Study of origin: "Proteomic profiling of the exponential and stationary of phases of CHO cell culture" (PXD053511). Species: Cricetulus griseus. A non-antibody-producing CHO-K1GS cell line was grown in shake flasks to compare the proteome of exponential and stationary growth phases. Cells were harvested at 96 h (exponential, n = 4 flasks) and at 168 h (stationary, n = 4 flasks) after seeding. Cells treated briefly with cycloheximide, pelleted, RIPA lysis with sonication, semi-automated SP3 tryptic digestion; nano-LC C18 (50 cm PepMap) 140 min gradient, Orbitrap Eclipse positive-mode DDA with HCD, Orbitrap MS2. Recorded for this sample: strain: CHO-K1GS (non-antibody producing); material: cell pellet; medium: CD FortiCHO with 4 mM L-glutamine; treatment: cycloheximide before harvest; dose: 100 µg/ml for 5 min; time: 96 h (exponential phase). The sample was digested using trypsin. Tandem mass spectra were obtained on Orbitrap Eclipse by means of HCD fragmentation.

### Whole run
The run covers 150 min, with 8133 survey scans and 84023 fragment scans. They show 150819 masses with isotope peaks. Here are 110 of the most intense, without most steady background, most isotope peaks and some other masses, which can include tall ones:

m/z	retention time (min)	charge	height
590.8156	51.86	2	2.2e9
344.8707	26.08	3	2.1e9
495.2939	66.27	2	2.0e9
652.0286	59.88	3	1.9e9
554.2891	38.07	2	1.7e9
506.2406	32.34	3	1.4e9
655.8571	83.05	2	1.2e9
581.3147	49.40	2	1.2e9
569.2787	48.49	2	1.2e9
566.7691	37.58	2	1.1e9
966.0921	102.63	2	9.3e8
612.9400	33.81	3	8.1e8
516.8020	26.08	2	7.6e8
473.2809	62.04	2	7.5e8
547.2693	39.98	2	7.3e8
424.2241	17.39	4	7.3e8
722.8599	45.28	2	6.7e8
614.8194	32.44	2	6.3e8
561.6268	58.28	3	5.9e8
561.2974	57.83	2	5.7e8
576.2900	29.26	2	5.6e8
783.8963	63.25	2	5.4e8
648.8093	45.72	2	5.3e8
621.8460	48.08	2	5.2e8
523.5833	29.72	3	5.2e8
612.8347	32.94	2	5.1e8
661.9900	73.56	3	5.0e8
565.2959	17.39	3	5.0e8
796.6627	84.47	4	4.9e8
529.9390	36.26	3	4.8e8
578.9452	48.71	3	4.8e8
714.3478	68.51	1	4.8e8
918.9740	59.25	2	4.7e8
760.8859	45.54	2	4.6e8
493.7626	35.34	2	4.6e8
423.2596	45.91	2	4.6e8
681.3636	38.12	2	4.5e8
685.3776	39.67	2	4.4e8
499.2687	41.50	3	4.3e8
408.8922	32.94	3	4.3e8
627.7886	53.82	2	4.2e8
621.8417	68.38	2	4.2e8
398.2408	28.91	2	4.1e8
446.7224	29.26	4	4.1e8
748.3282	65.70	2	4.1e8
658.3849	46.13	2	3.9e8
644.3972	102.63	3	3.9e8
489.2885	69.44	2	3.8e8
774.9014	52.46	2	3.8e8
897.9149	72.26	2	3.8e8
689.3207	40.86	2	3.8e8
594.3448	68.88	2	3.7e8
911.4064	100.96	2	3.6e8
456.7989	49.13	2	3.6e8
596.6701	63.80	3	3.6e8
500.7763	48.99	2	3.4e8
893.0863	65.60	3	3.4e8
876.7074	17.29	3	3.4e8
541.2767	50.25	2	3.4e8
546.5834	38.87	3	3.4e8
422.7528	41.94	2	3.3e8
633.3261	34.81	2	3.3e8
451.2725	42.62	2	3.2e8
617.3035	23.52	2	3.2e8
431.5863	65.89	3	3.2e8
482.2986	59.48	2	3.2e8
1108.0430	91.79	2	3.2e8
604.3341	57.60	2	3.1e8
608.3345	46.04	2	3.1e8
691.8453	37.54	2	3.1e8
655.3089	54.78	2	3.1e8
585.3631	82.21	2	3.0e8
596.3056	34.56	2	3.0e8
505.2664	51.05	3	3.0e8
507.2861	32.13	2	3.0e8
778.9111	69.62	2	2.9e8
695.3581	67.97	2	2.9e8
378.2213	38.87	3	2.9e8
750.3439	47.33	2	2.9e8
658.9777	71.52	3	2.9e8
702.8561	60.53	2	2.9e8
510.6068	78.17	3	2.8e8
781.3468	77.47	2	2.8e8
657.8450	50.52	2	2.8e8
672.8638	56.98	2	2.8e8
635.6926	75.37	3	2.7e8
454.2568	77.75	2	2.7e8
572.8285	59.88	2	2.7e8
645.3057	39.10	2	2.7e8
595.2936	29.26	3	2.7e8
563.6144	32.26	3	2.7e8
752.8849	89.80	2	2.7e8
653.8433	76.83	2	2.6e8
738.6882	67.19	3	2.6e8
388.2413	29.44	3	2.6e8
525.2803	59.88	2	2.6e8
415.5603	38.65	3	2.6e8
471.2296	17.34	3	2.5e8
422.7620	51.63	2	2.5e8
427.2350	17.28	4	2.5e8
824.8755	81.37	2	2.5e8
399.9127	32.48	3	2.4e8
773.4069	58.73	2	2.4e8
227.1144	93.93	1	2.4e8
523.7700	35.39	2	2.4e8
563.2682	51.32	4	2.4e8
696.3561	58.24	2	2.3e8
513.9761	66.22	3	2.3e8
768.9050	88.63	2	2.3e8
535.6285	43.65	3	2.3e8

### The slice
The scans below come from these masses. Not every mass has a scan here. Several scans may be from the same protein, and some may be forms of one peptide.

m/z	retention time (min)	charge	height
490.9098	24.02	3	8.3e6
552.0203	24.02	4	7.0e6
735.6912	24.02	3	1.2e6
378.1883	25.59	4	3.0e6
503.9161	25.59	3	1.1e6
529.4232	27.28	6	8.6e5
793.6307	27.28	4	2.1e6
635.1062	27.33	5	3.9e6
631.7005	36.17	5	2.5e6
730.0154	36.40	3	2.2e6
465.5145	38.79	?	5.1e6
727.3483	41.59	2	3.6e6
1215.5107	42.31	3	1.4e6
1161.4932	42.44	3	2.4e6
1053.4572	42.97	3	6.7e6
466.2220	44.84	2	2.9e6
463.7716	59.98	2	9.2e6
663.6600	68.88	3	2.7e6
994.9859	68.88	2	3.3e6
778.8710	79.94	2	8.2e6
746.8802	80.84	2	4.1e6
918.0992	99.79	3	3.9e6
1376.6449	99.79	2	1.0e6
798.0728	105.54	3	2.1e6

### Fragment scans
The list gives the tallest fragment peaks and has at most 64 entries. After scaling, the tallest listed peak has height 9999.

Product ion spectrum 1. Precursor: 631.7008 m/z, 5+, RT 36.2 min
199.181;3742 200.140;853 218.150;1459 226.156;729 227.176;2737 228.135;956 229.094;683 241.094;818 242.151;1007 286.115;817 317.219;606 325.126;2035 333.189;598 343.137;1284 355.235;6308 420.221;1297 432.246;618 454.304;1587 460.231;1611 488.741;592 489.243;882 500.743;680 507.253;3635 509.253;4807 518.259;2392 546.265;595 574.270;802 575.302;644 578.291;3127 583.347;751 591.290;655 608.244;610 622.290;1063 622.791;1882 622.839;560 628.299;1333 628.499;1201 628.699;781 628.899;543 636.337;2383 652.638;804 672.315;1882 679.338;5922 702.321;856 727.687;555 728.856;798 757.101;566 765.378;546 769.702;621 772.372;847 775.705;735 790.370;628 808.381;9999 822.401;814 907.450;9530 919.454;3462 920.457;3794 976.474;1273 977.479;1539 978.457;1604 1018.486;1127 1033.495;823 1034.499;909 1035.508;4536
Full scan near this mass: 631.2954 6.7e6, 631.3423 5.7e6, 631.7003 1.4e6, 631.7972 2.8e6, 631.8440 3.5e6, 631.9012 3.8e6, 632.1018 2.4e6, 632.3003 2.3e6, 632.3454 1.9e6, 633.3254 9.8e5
Candidates, best first: {"[-17.0265]-QPLHDQQGSPKPGEESLSDRESQHKDEL": 0.90}
Source protein: procollagen-proline 3-dioxygenase (P3h1, A0A9J7FC26)
What each peak is: b11-H2O²⁺ 591.29, precursor-NH3⁵⁺ 628.30, precursor-NH3⁵⁺ isotope 628.50, precursor-NH3⁵⁺ 2nd isotope 628.70, precursor-NH3⁵⁺ 3rd isotope 628.90, y17³⁺ 652.64, y11²⁺ 672.32, b6 702.32, y19³⁺ 727.69, y12²⁺ 728.86, y13²⁺ 772.37, y21³⁺ 775.71, y17²⁺ 978.46, y18-H2O²⁺ 1033.50
Probably mixed in: LLQVETASSSAR/2 at m/z 631.34, with b2 227.18, y3 333.19, b3 355.24, y4 420.22, b4 454.30, y5 507.25, y6 578.29, b5 583.35, y7 679.34, y8 808.38, y9 907.45, y10 1035.51

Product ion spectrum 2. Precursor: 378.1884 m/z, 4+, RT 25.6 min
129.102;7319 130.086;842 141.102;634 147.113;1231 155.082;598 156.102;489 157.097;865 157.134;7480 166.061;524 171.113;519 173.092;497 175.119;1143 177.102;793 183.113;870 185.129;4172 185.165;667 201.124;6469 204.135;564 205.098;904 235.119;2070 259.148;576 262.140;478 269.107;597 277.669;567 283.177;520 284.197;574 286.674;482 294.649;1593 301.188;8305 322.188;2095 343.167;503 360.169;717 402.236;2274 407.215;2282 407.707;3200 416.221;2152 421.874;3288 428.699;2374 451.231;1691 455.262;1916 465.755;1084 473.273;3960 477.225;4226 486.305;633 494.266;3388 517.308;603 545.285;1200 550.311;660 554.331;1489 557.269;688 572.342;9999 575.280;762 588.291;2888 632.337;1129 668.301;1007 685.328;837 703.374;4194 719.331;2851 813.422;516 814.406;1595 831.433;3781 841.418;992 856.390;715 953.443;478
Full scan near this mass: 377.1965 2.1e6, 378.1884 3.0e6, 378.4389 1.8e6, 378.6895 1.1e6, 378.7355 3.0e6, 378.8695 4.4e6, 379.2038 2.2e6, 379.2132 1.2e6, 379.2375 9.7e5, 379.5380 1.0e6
Candidates, best first: {"DLEAKPHMHEFR": 0.99}
Source protein: procollagen-proline 3-dioxygenase (P3h1, A0A9J7FC26)
What each peak is: y1 175.12, a2 201.12, y4²⁺ 294.65, y2 322.19, y5²⁺ 360.17, y6²⁺ 428.70, y3 451.23, y7²⁺ 477.23, y4 588.29, y5 719.33, y6 856.39, y7 953.44
Probably mixed in: ALVATPGK/2 at m/z 378.74, with y1 147.11, b2 185.13, y2 204.14, b3 284.20, y3 301.19, y4 402.24, y5 473.27, y6 572.34

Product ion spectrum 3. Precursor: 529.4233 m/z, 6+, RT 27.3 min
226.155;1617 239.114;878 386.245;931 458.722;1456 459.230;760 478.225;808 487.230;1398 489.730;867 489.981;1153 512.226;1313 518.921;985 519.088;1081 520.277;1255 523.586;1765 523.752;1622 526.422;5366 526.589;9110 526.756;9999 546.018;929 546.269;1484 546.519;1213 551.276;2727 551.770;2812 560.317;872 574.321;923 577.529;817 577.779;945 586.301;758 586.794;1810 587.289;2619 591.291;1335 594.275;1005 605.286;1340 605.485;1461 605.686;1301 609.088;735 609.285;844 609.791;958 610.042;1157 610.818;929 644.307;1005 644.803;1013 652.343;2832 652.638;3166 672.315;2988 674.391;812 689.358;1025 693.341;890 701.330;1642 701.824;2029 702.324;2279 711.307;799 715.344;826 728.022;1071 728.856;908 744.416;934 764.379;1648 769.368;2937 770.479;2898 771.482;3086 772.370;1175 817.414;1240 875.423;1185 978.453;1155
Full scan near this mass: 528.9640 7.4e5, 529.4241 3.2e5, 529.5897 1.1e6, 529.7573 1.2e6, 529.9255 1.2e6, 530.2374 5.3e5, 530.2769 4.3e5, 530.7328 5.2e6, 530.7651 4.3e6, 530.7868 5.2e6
Compared with scan 1, this peptide measures about 17.03 Da heavier. Recurring here: that scan's y11²⁺, y12²⁺, y13²⁺, y17²⁺ and y17³⁺.
Candidates, best first: {"QPLHDQQGSPKPGEESLSDRESQHKDEL": 0.60, "something unlisted": 0.40}
Source protein: procollagen-proline 3-dioxygenase (P3h1, A0A9J7FC26), if the peptide is right
What each peak is: precursor-H2O⁶⁺ 526.42, precursor-NH3⁶⁺ 526.59, precursor-NH3⁶⁺ isotope 526.76, b5 591.29, y17³⁺ 652.64, y11²⁺ 672.32, b6-NH3 702.32, y12²⁺ 728.86, y13²⁺ 772.37, y17²⁺ 978.45

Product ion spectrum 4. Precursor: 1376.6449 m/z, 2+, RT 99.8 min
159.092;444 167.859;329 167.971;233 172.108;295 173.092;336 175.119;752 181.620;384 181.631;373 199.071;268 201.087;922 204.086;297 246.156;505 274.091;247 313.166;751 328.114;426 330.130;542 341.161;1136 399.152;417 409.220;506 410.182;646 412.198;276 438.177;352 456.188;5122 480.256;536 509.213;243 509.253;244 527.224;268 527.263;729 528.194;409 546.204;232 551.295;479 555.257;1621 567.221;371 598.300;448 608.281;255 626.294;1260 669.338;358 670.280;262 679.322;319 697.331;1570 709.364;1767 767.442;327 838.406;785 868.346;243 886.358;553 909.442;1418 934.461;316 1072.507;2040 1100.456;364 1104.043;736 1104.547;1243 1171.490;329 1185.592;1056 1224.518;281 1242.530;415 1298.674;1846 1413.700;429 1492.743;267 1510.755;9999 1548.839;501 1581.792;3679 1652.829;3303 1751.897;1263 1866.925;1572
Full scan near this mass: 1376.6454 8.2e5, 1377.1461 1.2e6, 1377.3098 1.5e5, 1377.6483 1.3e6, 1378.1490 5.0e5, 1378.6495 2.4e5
Candidates, best first: {"AEESEPGWDVAAPDLLYAEGTAAYAR": 0.99}
Source protein: procollagen-proline 3-dioxygenase (P3h1, A0A9J7FC26)
What each peak is: W immonium 159.09, a2 173.09, y1 175.12, b2 201.09, y2 246.16, b3 330.13, int(PGW) 341.16, b4-H2O 399.15, y3 409.22, int(PGWD) 456.19, y4 480.26, b5-H2O 528.19, b5 546.20, y5 551.30, int(PGWDV) 555.26, int(PGWDVA) 626.29, y7 709.36, y8 838.41, b8-H2O 868.35, b8 886.36, y9 909.44, y10 1072.51, b10 1100.46, y21²⁺ 1104.04, y21²⁺ isotope 1104.55, b11 1171.49, y11 1185.59, b12-H2O 1224.52, b12 1242.53, y12 1298.67, y13 1413.70, y14-H2O 1492.74, y14 1510.76, y15 1581.79, y16 1652.83, y17 1751.90, y18 1866.93

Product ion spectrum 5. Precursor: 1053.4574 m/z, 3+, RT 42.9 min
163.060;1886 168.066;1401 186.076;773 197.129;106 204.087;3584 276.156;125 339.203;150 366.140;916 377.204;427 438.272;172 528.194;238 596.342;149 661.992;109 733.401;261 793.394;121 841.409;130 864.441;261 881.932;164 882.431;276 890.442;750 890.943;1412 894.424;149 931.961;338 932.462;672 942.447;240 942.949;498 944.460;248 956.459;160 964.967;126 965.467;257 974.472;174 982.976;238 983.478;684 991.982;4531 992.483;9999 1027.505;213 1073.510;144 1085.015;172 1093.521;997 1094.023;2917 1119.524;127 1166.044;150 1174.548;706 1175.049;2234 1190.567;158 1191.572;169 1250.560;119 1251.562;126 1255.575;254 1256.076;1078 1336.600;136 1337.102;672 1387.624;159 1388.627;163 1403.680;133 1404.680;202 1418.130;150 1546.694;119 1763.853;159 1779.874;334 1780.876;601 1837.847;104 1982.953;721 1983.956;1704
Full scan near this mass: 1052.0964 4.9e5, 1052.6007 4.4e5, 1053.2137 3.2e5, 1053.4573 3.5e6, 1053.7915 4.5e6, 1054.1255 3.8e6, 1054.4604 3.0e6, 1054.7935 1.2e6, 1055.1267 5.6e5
Candidates, best first: {"VPLQSAHMYYN[+1378.4757]VTEK": 0.90}
Source protein: procollagen-proline 3-dioxygenase (P3h1, A0A9J7FC26)
What each peak is: oxonium HexNAc-2H2O 168.07, oxonium HexNAc-H2O 186.08, b2 197.13, oxonium HexNAc 204.09, y2 276.16, int(PLQ) 339.20, oxonium HexHexNAc 366.14, y3 377.20, b4 438.27, oxonium Hex2HexNAc 528.19, b6 596.34, b7 733.40, b8 864.44, Y0²⁺ 890.44, Y0²⁺ isotope 890.94, Y1²⁺ 991.98, Y1²⁺ isotope 992.48, b9 1027.51, Y2²⁺ 1093.52, Y3²⁺ 1174.55, b10 1190.57, b10 isotope 1191.57, y10 1255.58, Y5²⁺ 1336.60, b12 1403.68, b12 isotope 1404.68, Y0 1779.87, Y0 isotope 1780.88, Y1 1982.95

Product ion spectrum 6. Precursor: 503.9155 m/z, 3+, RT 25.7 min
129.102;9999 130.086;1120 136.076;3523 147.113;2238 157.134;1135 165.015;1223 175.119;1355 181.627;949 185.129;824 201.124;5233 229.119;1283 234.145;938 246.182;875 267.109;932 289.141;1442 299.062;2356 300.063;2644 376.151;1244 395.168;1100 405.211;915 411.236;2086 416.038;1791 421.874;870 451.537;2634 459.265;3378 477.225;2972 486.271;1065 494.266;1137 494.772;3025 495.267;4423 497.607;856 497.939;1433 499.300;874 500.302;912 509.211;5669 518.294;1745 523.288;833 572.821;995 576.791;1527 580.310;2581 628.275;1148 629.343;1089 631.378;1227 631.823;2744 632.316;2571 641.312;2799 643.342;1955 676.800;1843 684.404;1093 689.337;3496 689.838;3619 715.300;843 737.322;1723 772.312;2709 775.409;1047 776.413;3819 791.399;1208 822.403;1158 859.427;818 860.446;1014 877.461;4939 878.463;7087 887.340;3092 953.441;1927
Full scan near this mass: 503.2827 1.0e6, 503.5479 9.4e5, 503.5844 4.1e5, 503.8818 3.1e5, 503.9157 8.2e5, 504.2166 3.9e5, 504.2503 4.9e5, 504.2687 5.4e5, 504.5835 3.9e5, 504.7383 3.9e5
Same neutral mass as scan 2, in a different charge state and at about the same time. Shared peaks include that scan's y1, y7 and y7²⁺.
Candidates, best first: {"DLEAKPHMHEFR": 0.90}
Source protein: procollagen-proline 3-dioxygenase (P3h1, A0A9J7FC26)
What each peak is: y1 175.12, a2 201.12, b2 229.12, y7²⁺ 477.23, y9²⁺ 576.79, y10²⁺ 641.31, y11-NH3²⁺ 689.34, y11-NH3²⁺ isotope 689.84, b7 791.40, y7 953.44

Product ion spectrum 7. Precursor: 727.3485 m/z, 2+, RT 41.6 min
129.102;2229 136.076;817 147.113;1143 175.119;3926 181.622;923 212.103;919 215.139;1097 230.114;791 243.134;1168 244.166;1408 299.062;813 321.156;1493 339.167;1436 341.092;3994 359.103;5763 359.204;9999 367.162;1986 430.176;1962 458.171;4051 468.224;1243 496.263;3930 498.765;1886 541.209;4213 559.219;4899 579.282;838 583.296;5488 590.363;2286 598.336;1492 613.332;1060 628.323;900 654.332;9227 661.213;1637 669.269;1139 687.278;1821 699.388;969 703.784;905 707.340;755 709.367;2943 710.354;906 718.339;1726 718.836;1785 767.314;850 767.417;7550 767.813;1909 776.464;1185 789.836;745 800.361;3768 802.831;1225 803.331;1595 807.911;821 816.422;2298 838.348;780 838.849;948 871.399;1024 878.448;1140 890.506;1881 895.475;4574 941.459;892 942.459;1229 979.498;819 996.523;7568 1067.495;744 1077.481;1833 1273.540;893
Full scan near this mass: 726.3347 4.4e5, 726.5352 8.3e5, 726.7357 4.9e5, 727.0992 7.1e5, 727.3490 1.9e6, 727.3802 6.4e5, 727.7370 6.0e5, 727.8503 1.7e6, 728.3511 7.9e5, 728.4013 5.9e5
Candidates, best first: {"[-17.0265]-QSC[+57.0215]VTQLASHPSR": 0.99}
Source protein: procollagen-proline 3-dioxygenase (P3h1, A0A9J7FC26)
What each peak is: y1 175.12, int(TQ-H2O) 212.10, int(TQ) 230.11, b3-H2O 341.09, b3 359.10, y3 359.20, a4 430.18, b4 458.17, y4 496.26, y9²⁺ 498.77, b5-H2O 541.21, b5 559.22, y5 583.30, y6 654.33, b6-H2O 669.27, b6 687.28, precursor-H2O²⁺ 718.34, precursor-NH3²⁺ 718.84, y7 767.42, b7 800.36, b8 871.40, y8-NH3 878.45, y8 895.48, y9-NH3 979.50, y9 996.52, b10-H2O 1077.48

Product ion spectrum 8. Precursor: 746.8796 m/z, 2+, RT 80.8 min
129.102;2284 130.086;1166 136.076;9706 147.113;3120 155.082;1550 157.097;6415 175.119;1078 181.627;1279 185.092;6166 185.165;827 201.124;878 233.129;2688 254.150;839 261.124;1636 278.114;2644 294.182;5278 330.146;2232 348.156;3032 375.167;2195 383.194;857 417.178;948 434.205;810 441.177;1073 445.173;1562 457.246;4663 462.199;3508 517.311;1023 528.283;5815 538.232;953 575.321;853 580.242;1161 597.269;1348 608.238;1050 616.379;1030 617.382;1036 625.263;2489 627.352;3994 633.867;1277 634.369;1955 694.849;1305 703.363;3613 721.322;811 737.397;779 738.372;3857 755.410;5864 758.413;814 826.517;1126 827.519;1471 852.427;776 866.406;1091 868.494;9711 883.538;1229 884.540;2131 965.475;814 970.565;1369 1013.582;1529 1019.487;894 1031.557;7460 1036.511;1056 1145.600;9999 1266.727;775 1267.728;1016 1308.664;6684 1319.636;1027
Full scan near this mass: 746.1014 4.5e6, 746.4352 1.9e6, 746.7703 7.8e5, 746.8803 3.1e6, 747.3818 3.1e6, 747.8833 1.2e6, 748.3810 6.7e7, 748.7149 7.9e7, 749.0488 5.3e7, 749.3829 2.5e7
Candidates, best first: {"SPYNYLQVAYFK": 0.99}
Source protein: procollagen-proline 3-dioxygenase (P3h1, A0A9J7FC26)
What each peak is: y1-H2O 129.10, y1-NH3 130.09, Y immonium 136.08, y1 147.11, a2 157.10, b2 185.09, int(PY-CO) 233.13, int(PY) 261.12, int(YN) 278.11, y2 294.18, b3-H2O 330.15, b3 348.16, int(PYN) 375.17, a4 434.21, int(YNY) 441.18, b4-NH3 445.17, y3 457.25, b4 462.20, y4 528.28, int(PYNY) 538.23, a5 597.27, b5-NH3 608.24, b5 625.26, y5 627.35, y11-NH3²⁺ 694.85, y11²⁺ 703.36, b6-NH3 721.32, precursor-NH3²⁺ 738.37, y6 755.41, b7 866.41, y7 868.49, b8 965.48, b9-NH3 1019.49, y8 1031.56, b9 1036.51, y9 1145.60, y10 1308.66

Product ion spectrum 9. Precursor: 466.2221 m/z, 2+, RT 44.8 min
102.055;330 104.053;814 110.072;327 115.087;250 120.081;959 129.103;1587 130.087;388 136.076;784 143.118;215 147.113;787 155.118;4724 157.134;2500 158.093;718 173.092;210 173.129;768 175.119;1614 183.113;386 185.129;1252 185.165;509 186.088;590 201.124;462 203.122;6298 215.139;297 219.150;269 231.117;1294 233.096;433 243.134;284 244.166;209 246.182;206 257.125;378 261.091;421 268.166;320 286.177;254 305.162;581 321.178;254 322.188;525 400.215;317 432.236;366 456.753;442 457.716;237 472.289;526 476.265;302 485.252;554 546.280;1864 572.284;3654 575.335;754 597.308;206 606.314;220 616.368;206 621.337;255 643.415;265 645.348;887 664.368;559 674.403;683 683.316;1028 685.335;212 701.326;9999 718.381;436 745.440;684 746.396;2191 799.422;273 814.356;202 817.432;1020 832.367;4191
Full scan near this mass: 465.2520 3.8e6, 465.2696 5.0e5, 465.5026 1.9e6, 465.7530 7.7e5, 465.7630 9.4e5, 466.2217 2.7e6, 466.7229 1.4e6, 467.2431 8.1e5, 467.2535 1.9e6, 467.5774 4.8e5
Candidates, best first: {"VMESYFR": 0.99}
Source protein: procollagen-proline 3-dioxygenase (P3h1, A0A9J7FC26)
What each peak is: E immonium 102.06, M immonium 104.05, F immonium 120.08, Y immonium 136.08, y1-NH3 158.09, y1 175.12, a2 203.12, b2 231.12, int(ME-CO) 233.10, int(ME) 261.09, y2-NH3 305.16, y2 322.19, y3 485.25, y4 572.28, y5-H2O 683.32, y5 701.33, y6-H2O 814.36, y6 832.37
Probably mixed in: LATVNWAR/2 at m/z 465.76, with b2 185.13, b3 286.18, y3 432.24, y4 546.28, y5 645.35, y6 746.40, y7 817.43

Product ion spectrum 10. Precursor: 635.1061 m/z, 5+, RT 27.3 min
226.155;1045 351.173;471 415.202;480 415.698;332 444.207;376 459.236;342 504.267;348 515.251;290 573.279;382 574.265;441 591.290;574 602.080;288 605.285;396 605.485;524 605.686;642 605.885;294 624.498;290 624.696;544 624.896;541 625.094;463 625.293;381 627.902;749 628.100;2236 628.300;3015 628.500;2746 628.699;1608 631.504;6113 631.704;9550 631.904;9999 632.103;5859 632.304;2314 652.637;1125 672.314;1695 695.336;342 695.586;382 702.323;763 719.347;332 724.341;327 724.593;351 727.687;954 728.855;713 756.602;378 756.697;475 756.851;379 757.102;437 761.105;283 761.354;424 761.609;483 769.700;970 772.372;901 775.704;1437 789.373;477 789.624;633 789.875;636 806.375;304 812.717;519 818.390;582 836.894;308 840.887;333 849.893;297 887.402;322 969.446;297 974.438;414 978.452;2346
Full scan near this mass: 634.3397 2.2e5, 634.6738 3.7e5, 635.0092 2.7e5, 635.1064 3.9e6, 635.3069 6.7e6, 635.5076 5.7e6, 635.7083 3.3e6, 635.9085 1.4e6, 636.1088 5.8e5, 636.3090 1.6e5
Compared with scan 1, the neutral mass is about 17.03 Da heavier. The peaks in common include scan 1's y11²⁺, y12²⁺, y13²⁺, y17²⁺, y17³⁺, y19³⁺ and y21³⁺. Shifted by that mass: scan 1's b6 to 719.35.
Candidates, best first: {"QPLHDQQGSPKPGEESLSDRESQHKDEL": 0.90}
Source protein: procollagen-proline 3-dioxygenase (P3h1, A0A9J7FC26)
What each peak is: int(PK) 226.16, b6-H2O²⁺ 351.17, b7-H2O²⁺ 415.20, b7-NH3²⁺ 415.70, b8-NH3²⁺ 444.21, b4-NH3 459.24, y4 504.27, y13³⁺ 515.25, b5-H2O 573.28, b5-NH3 574.27, b5 591.29, precursor-H2O⁵⁺ 631.50, precursor-NH3⁵⁺ 631.70, precursor-NH3⁵⁺ isotope 631.90, precursor-NH3⁵⁺ 2nd isotope 632.10, precursor-NH3⁵⁺ 3rd isotope 632.30, y17³⁺ 652.64, y11²⁺ 672.31, y18³⁺ 695.34, b6-NH3 702.32, b6 719.35, y19³⁺ 727.69, y12²⁺ 728.86, y20³⁺ 756.70, y13²⁺ 772.37, y21³⁺ 775.70, b15-NH3²⁺ 806.38, y22³⁺ 818.39, y14²⁺ 836.89, b16-NH3²⁺ 849.89, b8-NH3 887.40, y17-H2O²⁺ 969.45, b9-NH3 974.44, y17²⁺ 978.45

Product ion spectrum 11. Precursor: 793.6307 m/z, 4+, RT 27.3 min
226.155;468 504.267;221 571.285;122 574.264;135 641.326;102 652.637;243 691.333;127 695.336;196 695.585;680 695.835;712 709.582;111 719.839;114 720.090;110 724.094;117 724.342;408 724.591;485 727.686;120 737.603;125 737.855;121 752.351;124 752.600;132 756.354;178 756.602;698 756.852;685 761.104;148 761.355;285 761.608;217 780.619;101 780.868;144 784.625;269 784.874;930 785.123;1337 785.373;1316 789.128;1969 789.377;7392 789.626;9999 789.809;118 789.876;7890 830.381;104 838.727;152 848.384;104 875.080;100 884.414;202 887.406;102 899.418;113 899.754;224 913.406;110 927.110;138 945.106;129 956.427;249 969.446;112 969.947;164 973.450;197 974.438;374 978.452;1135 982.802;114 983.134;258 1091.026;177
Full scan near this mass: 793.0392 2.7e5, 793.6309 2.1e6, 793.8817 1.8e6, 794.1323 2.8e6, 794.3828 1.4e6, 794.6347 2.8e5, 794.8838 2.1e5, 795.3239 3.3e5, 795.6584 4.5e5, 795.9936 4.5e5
Same neutral mass as scan 10, at another charge and at about the same time. The peaks in common include scan 10's y4, y17²⁺, y17³⁺, y18³⁺ and y19³⁺.
Candidates, best first: {"QPLHDQQGSPKPGEESLSDRESQHKDEL": 0.90}
Source protein: procollagen-proline 3-dioxygenase (P3h1, A0A9J7FC26)
What each peak is: y4 504.27, y9²⁺ 571.29, b5-NH3 574.26, y5 641.33, y17³⁺ 652.64, y18³⁺ 695.34, y19³⁺ 727.69, precursor-H2O⁴⁺ 789.13, precursor-NH3⁴⁺ 789.38, precursor-NH3⁴⁺ isotope 789.63, precursor-NH3⁴⁺ 2nd isotope 789.88, b7-NH3 830.38, b8-NH3 887.41, y24³⁺ 899.42, y24³⁺ isotope 899.75, y25³⁺ 945.11, y17-H2O²⁺ 969.45, y17-NH3²⁺ 969.95, b9-H2O 973.45, b9-NH3 974.44, y17²⁺ 978.45, y26³⁺ 982.80, y26³⁺ isotope 983.13, y19²⁺ 1091.03

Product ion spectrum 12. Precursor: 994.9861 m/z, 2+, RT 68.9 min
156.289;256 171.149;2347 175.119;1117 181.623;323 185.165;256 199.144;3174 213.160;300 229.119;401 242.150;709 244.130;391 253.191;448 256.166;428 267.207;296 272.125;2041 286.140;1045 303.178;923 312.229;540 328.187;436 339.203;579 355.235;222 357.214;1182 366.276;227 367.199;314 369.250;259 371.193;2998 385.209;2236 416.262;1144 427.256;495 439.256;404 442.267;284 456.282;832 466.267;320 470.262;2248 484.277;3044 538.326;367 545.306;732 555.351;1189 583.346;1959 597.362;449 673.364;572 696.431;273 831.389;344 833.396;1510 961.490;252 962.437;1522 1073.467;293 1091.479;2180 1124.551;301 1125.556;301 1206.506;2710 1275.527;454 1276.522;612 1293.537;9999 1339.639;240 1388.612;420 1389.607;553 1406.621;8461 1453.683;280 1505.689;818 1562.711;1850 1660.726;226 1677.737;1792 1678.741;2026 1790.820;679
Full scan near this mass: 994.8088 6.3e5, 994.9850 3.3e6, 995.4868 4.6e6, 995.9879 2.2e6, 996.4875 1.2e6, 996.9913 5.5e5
Candidates, best first: {"VVIDGVISDEEC[+57.0215]QELQR": 0.99}
Source protein: procollagen-proline 3-dioxygenase (P3h1, A0A9J7FC26)
What each peak is: a2 171.15, y1 175.12, int(VI-CO) 185.17, b2 199.14, int(VI) 213.16, int(ID) 229.12, int(LQ) 242.15, int(DGV) 272.13, int(IDG) 286.14, y2 303.18, b3 312.23, int(VID) 328.19, int(GVIS) 357.21, int(QEL) 371.19, int(VIDG) 385.21, y3 416.26, b4 427.26, a5 456.28, b5-H2O 466.27, b5 484.28, y4 545.31, a6 555.35, b6 583.35, y5 673.36, b7 696.43, y6 833.40, y7 962.44, y8-H2O 1073.47, y8 1091.48, y9 1206.51, y10-H2O 1275.53, y10-NH3 1276.52, y10 1293.54, y11-H2O 1388.61, y11-NH3 1389.61, y11 1406.62, y12 1505.69, y13 1562.71, y14-NH3 1660.73, y14 1677.74, y14 isotope 1678.74, y15 1790.82

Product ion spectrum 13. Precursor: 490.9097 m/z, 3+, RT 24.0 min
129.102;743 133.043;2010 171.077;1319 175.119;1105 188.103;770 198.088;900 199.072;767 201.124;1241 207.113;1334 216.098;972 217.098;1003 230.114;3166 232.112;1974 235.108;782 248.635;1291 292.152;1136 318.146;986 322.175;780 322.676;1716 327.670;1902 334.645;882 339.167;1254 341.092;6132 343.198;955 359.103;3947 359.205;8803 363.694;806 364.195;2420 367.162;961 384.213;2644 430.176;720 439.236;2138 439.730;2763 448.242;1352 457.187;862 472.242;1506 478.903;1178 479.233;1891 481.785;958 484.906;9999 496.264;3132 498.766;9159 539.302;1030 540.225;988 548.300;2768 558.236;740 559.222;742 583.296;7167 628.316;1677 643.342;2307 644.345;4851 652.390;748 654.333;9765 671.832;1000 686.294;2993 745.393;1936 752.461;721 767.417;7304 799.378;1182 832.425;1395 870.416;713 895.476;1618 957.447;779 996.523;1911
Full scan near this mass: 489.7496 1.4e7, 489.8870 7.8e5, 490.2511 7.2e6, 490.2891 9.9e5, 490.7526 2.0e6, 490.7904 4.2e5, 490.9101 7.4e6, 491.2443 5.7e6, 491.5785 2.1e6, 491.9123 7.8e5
Against scan 7, this peptide measures about 17.02 Da heavier. Shared peaks include scan 7's y3, y4, y5, y6, y7, y8, y9 and y9²⁺.
Candidates, best first: {"QSC[+57.0215]VTQLASHPSR": 0.99}
Source protein: procollagen-proline 3-dioxygenase (P3h1, A0A9J7FC26)
What each peak is: C(cam) immonium 133.04, y1 175.12, a2 188.10, b2-H2O 198.09, b2-NH3 199.07, int(VT) 201.12, b2 216.10, int(TQ) 230.11, y4²⁺ 248.64, y5²⁺ 292.15, y6²⁺ 327.67, int(TQL) 343.20, b3-NH3 359.10, y3 359.21, y7²⁺ 384.21, y8-H2O²⁺ 439.24, y8-NH3²⁺ 439.73, y8²⁺ 448.24, b4-H2O 457.19, y4-NH3 479.23, precursor-H2O³⁺ 484.91, y4 496.26, y9²⁺ 498.77, y10²⁺ 548.30, b5-H2O 558.24, b5-NH3 559.22, y5 583.30, y11²⁺ 628.32, y6 654.33, y12²⁺ 671.83, b6-H2O 686.29, y7 767.42, b7-H2O 799.38, b8-H2O 870.42, y8 895.48, b9-H2O 957.45, y9 996.52

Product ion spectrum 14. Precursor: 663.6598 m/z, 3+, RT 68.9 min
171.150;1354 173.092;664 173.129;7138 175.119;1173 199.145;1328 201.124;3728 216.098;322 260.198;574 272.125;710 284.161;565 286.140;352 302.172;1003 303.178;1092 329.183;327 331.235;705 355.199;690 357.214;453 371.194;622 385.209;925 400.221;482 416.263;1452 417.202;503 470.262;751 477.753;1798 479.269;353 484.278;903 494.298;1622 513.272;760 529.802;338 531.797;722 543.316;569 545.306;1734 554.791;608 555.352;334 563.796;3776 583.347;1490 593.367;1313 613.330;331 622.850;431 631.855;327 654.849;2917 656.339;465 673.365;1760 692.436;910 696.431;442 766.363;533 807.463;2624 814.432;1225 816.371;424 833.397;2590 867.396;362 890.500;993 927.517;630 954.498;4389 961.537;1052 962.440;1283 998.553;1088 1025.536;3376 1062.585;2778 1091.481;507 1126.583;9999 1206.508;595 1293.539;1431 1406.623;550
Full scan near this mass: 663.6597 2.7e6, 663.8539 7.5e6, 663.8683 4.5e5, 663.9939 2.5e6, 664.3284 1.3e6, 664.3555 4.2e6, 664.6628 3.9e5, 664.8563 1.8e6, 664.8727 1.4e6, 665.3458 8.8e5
Same neutral mass as scan 12, at another charge and at about the same time. Shared peaks include scan 12's y4, y5, y6, y7, y8, y9, y10 and y11.
Candidates, best first: {"VVIDGVISDEEC[+57.0215]QELQR": 0.99}
Source protein: procollagen-proline 3-dioxygenase (P3h1, A0A9J7FC26)
What each peak is: a2 171.15, y1 175.12, b2 199.15, int(DGV) 272.13, int(IDG) 286.14, y2 303.18, int(GVIS) 357.21, int(QEL) 371.19, int(VIDG) 385.21, y3 416.26, y6²⁺ 417.20, b5 484.28, y4 545.31, a6 555.35, b6 583.35, y5-NH3 656.34, y5 673.37, b7 696.43, y6-NH3 816.37, y6 833.40, y7 962.44, y8 1091.48, y9 1206.51, y10 1293.54, y11 1406.62
Probably mixed in: NTIAIGVDPLEGK/2 at m/z 663.87, with b2 216.10, b3 329.18, b4 400.22, y5 543.32, y8 814.43, y9 927.52, y10 998.55

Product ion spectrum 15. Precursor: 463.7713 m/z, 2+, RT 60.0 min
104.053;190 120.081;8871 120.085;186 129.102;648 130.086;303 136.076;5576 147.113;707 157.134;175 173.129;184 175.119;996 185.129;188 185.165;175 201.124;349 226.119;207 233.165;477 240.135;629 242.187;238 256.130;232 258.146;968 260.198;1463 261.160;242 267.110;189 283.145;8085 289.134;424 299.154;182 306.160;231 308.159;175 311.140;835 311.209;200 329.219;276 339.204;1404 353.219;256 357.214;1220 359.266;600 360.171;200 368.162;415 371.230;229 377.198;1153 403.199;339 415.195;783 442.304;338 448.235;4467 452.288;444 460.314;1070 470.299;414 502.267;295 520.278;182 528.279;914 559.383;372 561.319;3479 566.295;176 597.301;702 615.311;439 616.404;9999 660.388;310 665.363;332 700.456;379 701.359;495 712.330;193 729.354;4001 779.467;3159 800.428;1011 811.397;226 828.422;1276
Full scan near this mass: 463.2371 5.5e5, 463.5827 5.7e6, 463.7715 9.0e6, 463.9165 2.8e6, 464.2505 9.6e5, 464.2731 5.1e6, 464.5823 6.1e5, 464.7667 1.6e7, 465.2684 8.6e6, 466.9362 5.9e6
Candidates, best first: {"FYGVTVLK": 0.99}
Source protein: procollagen-proline 3-dioxygenase (P3h1, A0A9J7FC26)
What each peak is: F immonium 120.08, y1-H2O 129.10, y1-NH3 130.09, Y immonium 136.08, y1 147.11, int(VT-CO) 173.13, int(VT) 201.12, int(GVT-H2O) 240.14, y2-H2O 242.19, int(GVT) 258.15, y2 260.20, a2 283.15, b2 311.14, int(GVTV) 357.21, y3 359.27, b3 368.16, y4-H2O 442.30, y4 460.31, y5 559.38, y6 616.40, y7 779.47
Probably mixed in: REELSNVLAAMR/3 at m/z 463.58, with y1 175.12, y2 306.16, y3 377.20, b3 415.20, y4 448.24, b4 528.28, y5 561.32, b5 615.31, y6 660.39, b6 729.35, b7 828.42

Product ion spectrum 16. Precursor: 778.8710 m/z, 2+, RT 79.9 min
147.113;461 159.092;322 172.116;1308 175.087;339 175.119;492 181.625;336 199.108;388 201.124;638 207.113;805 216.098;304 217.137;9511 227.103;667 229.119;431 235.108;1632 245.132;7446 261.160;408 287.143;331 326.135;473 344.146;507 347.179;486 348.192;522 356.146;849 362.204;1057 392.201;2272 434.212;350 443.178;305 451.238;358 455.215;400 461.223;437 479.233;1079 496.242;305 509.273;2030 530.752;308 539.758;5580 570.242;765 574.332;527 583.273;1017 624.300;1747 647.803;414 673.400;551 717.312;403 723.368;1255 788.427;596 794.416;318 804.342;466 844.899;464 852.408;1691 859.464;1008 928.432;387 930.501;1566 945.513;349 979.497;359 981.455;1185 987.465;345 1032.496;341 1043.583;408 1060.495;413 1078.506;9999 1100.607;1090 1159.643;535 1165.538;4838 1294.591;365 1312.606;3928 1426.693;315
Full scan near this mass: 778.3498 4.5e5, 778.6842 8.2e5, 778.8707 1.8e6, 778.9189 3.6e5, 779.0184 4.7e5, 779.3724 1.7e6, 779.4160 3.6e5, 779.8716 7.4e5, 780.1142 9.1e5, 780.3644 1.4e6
Candidates, best first: {"MLFSPEEVDFSQK": 0.99}
Source protein: procollagen-proline 3-dioxygenase (P3h1, A0A9J7FC26)
What each peak is: y1 147.11, int(PE-CO) 199.11, int(FS-CO) 207.11, int(SQ) 216.10, a2 217.14, int(PE) 227.10, int(FS) 235.11, b2 245.13, int(LF) 261.16, int(LFS) 348.19, int(PEE) 356.15, y3 362.20, b3 392.20, int(SPEE) 443.18, a4 451.24, int(PEEV) 455.22, b4-H2O 461.22, b4 479.23, y4 509.27, y9-H2O²⁺ 530.75, y9²⁺ 539.76, int(PEEVD) 570.24, y10²⁺ 583.27, y5 624.30, y11-H2O²⁺ 647.80, int(PEEVDF) 717.31, y6 723.37, y7 852.41, y8 981.46, y9-H2O 1060.50, y9 1078.51, y10 1165.54, y11-H2O 1294.59, y11 1312.61
Probably mixed in: EVDLGLAADVGTLQR/2 at m/z 778.92, with y1 175.12, b2 229.12, b3 344.15, y5 574.33, y6 673.40, y7 788.43, y8 859.46, y9 930.50, y10 1043.58, y11 1100.61

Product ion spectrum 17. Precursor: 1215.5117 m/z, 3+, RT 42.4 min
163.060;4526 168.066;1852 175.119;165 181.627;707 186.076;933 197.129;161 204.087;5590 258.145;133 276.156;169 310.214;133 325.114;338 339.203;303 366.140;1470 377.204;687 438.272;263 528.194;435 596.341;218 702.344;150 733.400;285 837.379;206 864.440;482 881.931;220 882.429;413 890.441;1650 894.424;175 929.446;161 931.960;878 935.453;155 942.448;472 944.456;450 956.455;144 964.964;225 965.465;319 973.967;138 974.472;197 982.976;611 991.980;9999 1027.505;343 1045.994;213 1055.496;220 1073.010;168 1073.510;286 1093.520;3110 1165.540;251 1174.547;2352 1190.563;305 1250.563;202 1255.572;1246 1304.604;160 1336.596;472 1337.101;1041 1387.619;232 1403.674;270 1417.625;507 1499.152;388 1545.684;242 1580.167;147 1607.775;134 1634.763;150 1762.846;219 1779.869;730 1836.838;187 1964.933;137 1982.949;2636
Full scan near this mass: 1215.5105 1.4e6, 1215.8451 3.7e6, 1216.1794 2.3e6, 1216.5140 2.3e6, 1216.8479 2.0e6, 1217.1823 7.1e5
Candidates, best first: {"VPLQSAHMYYN[+1864.6342]VTEK": 0.90}
Source protein: procollagen-proline 3-dioxygenase (P3h1, A0A9J7FC26)
What each peak is: oxonium HexNAc-2H2O 168.07, oxonium HexNAc-H2O 186.08, b2 197.13, oxonium HexNAc 204.09, y2-H2O 258.15, y2 276.16, b3 310.21, int(PLQ) 339.20, oxonium HexHexNAc 366.14, y3 377.20, b4 438.27, oxonium Hex2HexNAc 528.19, b6 596.34, b12²⁺ 702.34, b7 733.40, Y4³⁺ 837.38, b8 864.44, Y0²⁺ 890.44, Y1²⁺ 991.98, b9 1027.51, Y2²⁺ 1093.52, Y3²⁺ 1174.55, b10 1190.56, y10 1255.57, b11 1304.60, Y5²⁺ 1336.60, Y5²⁺ isotope 1337.10, b12 1403.67, Y0 1779.87, Y1 1982.95

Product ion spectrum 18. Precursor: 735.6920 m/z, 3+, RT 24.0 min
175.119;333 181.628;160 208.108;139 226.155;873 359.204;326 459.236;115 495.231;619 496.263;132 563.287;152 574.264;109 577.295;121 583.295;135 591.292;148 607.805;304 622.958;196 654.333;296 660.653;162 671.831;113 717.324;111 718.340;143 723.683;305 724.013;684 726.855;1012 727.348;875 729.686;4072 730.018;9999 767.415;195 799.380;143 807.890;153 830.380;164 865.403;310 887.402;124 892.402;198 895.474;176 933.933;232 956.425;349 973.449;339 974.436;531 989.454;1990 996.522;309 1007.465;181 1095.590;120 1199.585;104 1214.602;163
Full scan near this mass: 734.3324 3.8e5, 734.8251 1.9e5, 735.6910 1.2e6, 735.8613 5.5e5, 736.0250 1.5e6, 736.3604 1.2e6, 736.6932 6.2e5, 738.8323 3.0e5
Relative to scan 11, this peptide measures about 966.44 Da lighter. Shifted by that mass, divided by the ion's charge: that scan's y17²⁺ to 495.23 (y9²⁺ here), y19²⁺ to 607.81 (y11²⁺ here), y25³⁺ to 622.96 (y17³⁺ here), y26³⁺ to 660.65 (y18³⁺ here).
Candidates, best first: {"QPLHDQQGSPKPGEESLSDR": 0.90}
Source protein: procollagen-proline 3-dioxygenase (P3h1, A0A9J7FC26)
What each peak is: y1 175.12, b2-H2O 208.11, int(PK) 226.16, b4-NH3 459.24, y9²⁺ 495.23, b5-NH3 574.26, y5 577.30, b5 591.29, y11²⁺ 607.81, y17³⁺ 622.96, y18³⁺ 660.65, precursor-H2O³⁺ 729.69, precursor-NH3³⁺ 730.02, y15-NH3²⁺ 799.38, y15²⁺ 807.89, b7-NH3 830.38, y16²⁺ 865.40, b8-NH3 887.40, y8 892.40, y17²⁺ 933.93, b9-H2O 973.45, b9-NH3 974.44, y9 989.45, b19-NH3²⁺ 1007.47, b11-NH3 1199.59, y11 1214.60

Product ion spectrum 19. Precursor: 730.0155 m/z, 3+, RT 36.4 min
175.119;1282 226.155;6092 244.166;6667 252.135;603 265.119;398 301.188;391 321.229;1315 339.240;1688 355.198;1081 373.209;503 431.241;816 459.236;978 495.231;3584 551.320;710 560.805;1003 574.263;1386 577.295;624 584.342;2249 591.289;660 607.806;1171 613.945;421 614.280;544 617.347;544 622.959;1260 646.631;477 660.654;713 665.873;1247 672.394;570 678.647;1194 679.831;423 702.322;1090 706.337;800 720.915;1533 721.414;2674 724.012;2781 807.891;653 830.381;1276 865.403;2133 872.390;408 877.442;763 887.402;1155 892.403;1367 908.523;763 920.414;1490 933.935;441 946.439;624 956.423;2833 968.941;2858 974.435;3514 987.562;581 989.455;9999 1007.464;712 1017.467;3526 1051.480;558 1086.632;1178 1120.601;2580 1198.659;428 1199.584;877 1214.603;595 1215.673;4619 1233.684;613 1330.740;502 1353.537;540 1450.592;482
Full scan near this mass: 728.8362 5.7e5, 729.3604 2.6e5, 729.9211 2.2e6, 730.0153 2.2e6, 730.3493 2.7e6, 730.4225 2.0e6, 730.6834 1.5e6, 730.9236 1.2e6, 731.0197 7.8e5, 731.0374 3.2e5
Compared with scan 18, this peptide measures about 17.03 Da lighter. Shared peaks include scan 18's y9²⁺, y11, y11²⁺, y15²⁺, y16²⁺, y17²⁺, y17³⁺ and y18³⁺. Shifted by that mass: that scan's b5 to 574.26.
Candidates, best first: {"[-17.0265]-QPLHDQQGSPKPGEESLSDR": 0.99}
Source protein: procollagen-proline 3-dioxygenase (P3h1, A0A9J7FC26)
What each peak is: y1 175.12, a4 431.24, b4 459.24, y9²⁺ 495.23, b5 574.26, y5 577.30, b11-H2O²⁺ 591.29, y11²⁺ 607.81, y17³⁺ 622.96, y18³⁺ 660.65, y13²⁺ 679.83, b6 702.32, y6 706.34, precursor-H2O³⁺ 724.01, y15²⁺ 807.89, b7 830.38, y16²⁺ 865.40, b8 887.40, y8 892.40, y17²⁺ 933.94, a9 946.44, b9-H2O 956.42, b9 974.44, y9 989.46, b19²⁺ 1007.46, b11 1199.58, y11 1214.60
Probably mixed in: KPLPDHVSIVEPK/2 at m/z 729.92, with b2 226.16, y2 244.17, b3 339.24, y3 373.21, b5 551.32, y6 672.39, y8 908.52, b9 987.56, b10 1086.63, y10 1120.60, b11 1215.67, y11 1233.68, y12 1330.74

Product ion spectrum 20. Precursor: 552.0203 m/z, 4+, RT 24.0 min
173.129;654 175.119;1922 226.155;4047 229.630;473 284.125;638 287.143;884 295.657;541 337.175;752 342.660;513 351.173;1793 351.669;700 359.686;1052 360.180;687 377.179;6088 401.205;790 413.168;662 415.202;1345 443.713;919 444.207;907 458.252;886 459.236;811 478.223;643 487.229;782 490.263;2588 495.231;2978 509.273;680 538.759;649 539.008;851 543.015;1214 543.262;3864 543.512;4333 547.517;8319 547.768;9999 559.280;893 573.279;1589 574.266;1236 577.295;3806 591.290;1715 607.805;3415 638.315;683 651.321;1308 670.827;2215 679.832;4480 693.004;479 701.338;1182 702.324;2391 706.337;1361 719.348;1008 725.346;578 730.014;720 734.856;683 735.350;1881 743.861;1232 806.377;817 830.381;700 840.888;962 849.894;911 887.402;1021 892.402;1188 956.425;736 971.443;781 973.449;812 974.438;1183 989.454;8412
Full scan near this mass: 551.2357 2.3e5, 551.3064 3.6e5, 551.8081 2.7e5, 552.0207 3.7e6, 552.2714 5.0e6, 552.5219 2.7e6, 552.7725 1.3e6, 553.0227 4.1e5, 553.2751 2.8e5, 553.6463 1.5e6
Same neutral mass as scan 18, in a different charge state and at about the same time. The peaks in common include that scan's b5, y1, y5, y8, y9, y9²⁺ and y11²⁺.
Candidates, best first: {"QPLHDQQGSPKPGEESLSDR": 0.99}
Source protein: procollagen-proline 3-dioxygenase (P3h1, A0A9J7FC26)
What each peak is: y1 175.12, int(PK) 226.16, b4-H2O²⁺ 229.63, int(PGE) 284.13, b5-H2O²⁺ 287.14, b6-H2O²⁺ 351.17, b6²⁺ 360.18, y3 377.18, int(PGEE) 413.17, b7-H2O²⁺ 415.20, b8-H2O²⁺ 443.71, b8-NH3²⁺ 444.21, b4-H2O 458.25, b4-NH3 459.24, b9-H2O²⁺ 487.23, y4 490.26, y9²⁺ 495.23, int(PKPGE) 509.27, precursor-H2O⁴⁺ 547.52, precursor-NH3⁴⁺ 547.77, y10²⁺ 559.28, b5-H2O 573.28, b5-NH3 574.27, y5 577.30, b5 591.29, y11²⁺ 607.81, int(PKPGEE) 638.32, y12²⁺ 651.32, y13-H2O²⁺ 670.83, y13²⁺ 679.83, y19³⁺ 693.00, b6-H2O 701.34, b6-NH3 702.32, y6 706.34, b6 719.35, y14-H2O²⁺ 734.86, y14-NH3²⁺ 735.35, y14²⁺ 743.86, b15-NH3²⁺ 806.38, b7-NH3 830.38, b16-NH3²⁺ 849.89, b8-NH3 887.40, y8 892.40, y9-H2O 971.44, b9-H2O 973.45, b9-NH3 974.44, y9 989.45

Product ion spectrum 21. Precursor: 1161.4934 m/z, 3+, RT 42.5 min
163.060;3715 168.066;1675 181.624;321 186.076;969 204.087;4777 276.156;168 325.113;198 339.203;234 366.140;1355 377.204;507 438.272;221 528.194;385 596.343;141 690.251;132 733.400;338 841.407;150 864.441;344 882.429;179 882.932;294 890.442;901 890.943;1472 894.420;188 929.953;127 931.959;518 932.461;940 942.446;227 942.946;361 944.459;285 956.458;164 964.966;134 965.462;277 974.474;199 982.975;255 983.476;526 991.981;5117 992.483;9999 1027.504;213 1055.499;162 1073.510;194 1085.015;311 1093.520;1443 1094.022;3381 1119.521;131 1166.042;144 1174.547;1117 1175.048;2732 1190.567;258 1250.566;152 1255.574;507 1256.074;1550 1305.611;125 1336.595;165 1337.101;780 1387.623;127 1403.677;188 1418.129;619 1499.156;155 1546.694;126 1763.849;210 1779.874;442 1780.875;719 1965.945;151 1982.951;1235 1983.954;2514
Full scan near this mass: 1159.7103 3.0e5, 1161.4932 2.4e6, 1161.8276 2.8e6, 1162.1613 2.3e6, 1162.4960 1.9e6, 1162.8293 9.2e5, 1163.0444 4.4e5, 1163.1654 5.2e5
Candidates, best first: {"VPLQSAHMYYN[+1702.5813]VTEK": 0.90}
Source protein: procollagen-proline 3-dioxygenase (P3h1, A0A9J7FC26)
What each peak is: oxonium HexNAc-2H2O 168.07, oxonium HexNAc-H2O 186.08, oxonium HexNAc 204.09, y2 276.16, int(PLQ) 339.20, oxonium HexHexNAc 366.14, y3 377.20, b4 438.27, oxonium Hex2HexNAc 528.19, b6 596.34, b7 733.40, b8 864.44, Y0²⁺ 890.44, Y0²⁺ isotope 890.94, Y1²⁺ 991.98, Y1²⁺ isotope 992.48, b9 1027.50, Y2²⁺ 1093.52, Y2²⁺ isotope 1094.02, Y3²⁺ 1174.55, Y3²⁺ isotope 1175.05, b10 1190.57, y10 1255.57, Y5²⁺ 1336.60, b12 1403.68, Y0 1779.87, Y0 isotope 1780.88, Y1 1982.95, Y1 isotope 1983.95

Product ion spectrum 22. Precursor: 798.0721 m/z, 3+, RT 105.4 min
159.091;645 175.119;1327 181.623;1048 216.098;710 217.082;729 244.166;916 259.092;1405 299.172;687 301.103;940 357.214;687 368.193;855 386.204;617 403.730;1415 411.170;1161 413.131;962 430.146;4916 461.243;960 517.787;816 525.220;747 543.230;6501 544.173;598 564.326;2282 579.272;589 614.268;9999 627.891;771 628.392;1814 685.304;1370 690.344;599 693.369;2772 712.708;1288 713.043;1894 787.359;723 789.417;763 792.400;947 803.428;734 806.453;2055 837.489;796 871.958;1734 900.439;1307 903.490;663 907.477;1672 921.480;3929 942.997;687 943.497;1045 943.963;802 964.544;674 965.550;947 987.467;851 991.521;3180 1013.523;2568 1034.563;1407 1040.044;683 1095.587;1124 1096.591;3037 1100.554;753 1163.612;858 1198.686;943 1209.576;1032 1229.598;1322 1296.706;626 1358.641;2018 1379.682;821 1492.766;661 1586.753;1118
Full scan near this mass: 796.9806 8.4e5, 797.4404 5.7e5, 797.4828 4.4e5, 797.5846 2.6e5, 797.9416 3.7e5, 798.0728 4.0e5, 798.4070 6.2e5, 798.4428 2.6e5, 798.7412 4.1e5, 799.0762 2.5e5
Candidates, best first: {"C[+39.9949]LGPPAAHLLSEELDLEFNKR": 0.70, "something unlisted": 0.30}
Source protein: procollagen-proline 3-dioxygenase (P3h1, A0A9J7FC26), if the peptide is right
What each peak is: y1 175.12, int(SE) 217.08, int(EE) 259.09, y6²⁺ 403.73, b4 411.17, y7²⁺ 461.24, y8²⁺ 517.79, y4 564.33, y11²⁺ 690.34, y5 693.37, y19³⁺ 712.71, y19³⁺ isotope 713.04, b8 787.36, precursor-NH3³⁺ 792.40, y13²⁺ 803.43, y6 806.45, y14²⁺ 871.96, b9 900.44, y15²⁺ 907.48, y7 921.48, y16²⁺ 943.00, y16²⁺ isotope 943.50, y17²⁺ 991.52, b10 1013.52, y8 1034.56, y18²⁺ 1040.04, b11 1100.55, y9 1163.61, b12 1229.60, b13 1358.64, y11 1379.68, y12 1492.77, b15 1586.75

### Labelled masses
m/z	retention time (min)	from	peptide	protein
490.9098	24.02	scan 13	QSC[+57.0215]VTQLASHPSR	P3h1
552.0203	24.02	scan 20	QPLHDQQGSPKPGEESLSDR	P3h1
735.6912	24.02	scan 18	QPLHDQQGSPKPGEESLSDR	P3h1
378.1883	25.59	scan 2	DLEAKPHMHEFR	P3h1
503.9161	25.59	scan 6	DLEAKPHMHEFR	P3h1
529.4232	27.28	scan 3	QPLHDQQGSPKPGEESLSDRESQHKDEL (uncertain)	P3h1, if the peptide is right
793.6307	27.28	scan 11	QPLHDQQGSPKPGEESLSDRESQHKDEL	P3h1
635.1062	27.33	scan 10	QPLHDQQGSPKPGEESLSDRESQHKDEL	P3h1
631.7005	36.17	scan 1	[-17.0265]-QPLHDQQGSPKPGEESLSDRESQHKDEL	P3h1
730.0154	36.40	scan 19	[-17.0265]-QPLHDQQGSPKPGEESLSDR	P3h1
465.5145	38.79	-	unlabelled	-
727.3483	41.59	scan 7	[-17.0265]-QSC[+57.0215]VTQLASHPSR	P3h1
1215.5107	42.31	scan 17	VPLQSAHMYYN[+1864.6342]VTEK	P3h1
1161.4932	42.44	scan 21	VPLQSAHMYYN[+1702.5813]VTEK	P3h1
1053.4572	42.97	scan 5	VPLQSAHMYYN[+1378.4757]VTEK	P3h1
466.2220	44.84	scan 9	VMESYFR	P3h1
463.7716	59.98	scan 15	FYGVTVLK	P3h1
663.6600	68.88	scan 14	VVIDGVISDEEC[+57.0215]QELQR	P3h1
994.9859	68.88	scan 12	VVIDGVISDEEC[+57.0215]QELQR	P3h1
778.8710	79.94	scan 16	MLFSPEEVDFSQK	P3h1
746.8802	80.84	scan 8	SPYNYLQVAYFK	P3h1
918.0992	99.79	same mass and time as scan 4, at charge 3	AEESEPGWDVAAPDLLYAEGTAAYAR	P3h1
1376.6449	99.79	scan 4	AEESEPGWDVAAPDLLYAEGTAAYAR	P3h1
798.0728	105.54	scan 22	C[+39.9949]LGPPAAHLLSEELDLEFNKR (uncertain)	P3h1, if the peptide is right

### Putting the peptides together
- Scans 1, 2, 4, 5, 6, 7, 8, 9, 10, 11, 12, 13, 14, 15, 16, 17, 18, 19, 20 and 21: 11 peptides of procollagen-proline 3-dioxygenase (P3h1, A0A9J7FC26). These scans cover residues 24-49, 147-158, 202-213, 283-295, 501-517, 542-549, 559-573, 577-583 and 725-765 of its 765 residues. Scans 3 and 22 may belong here too.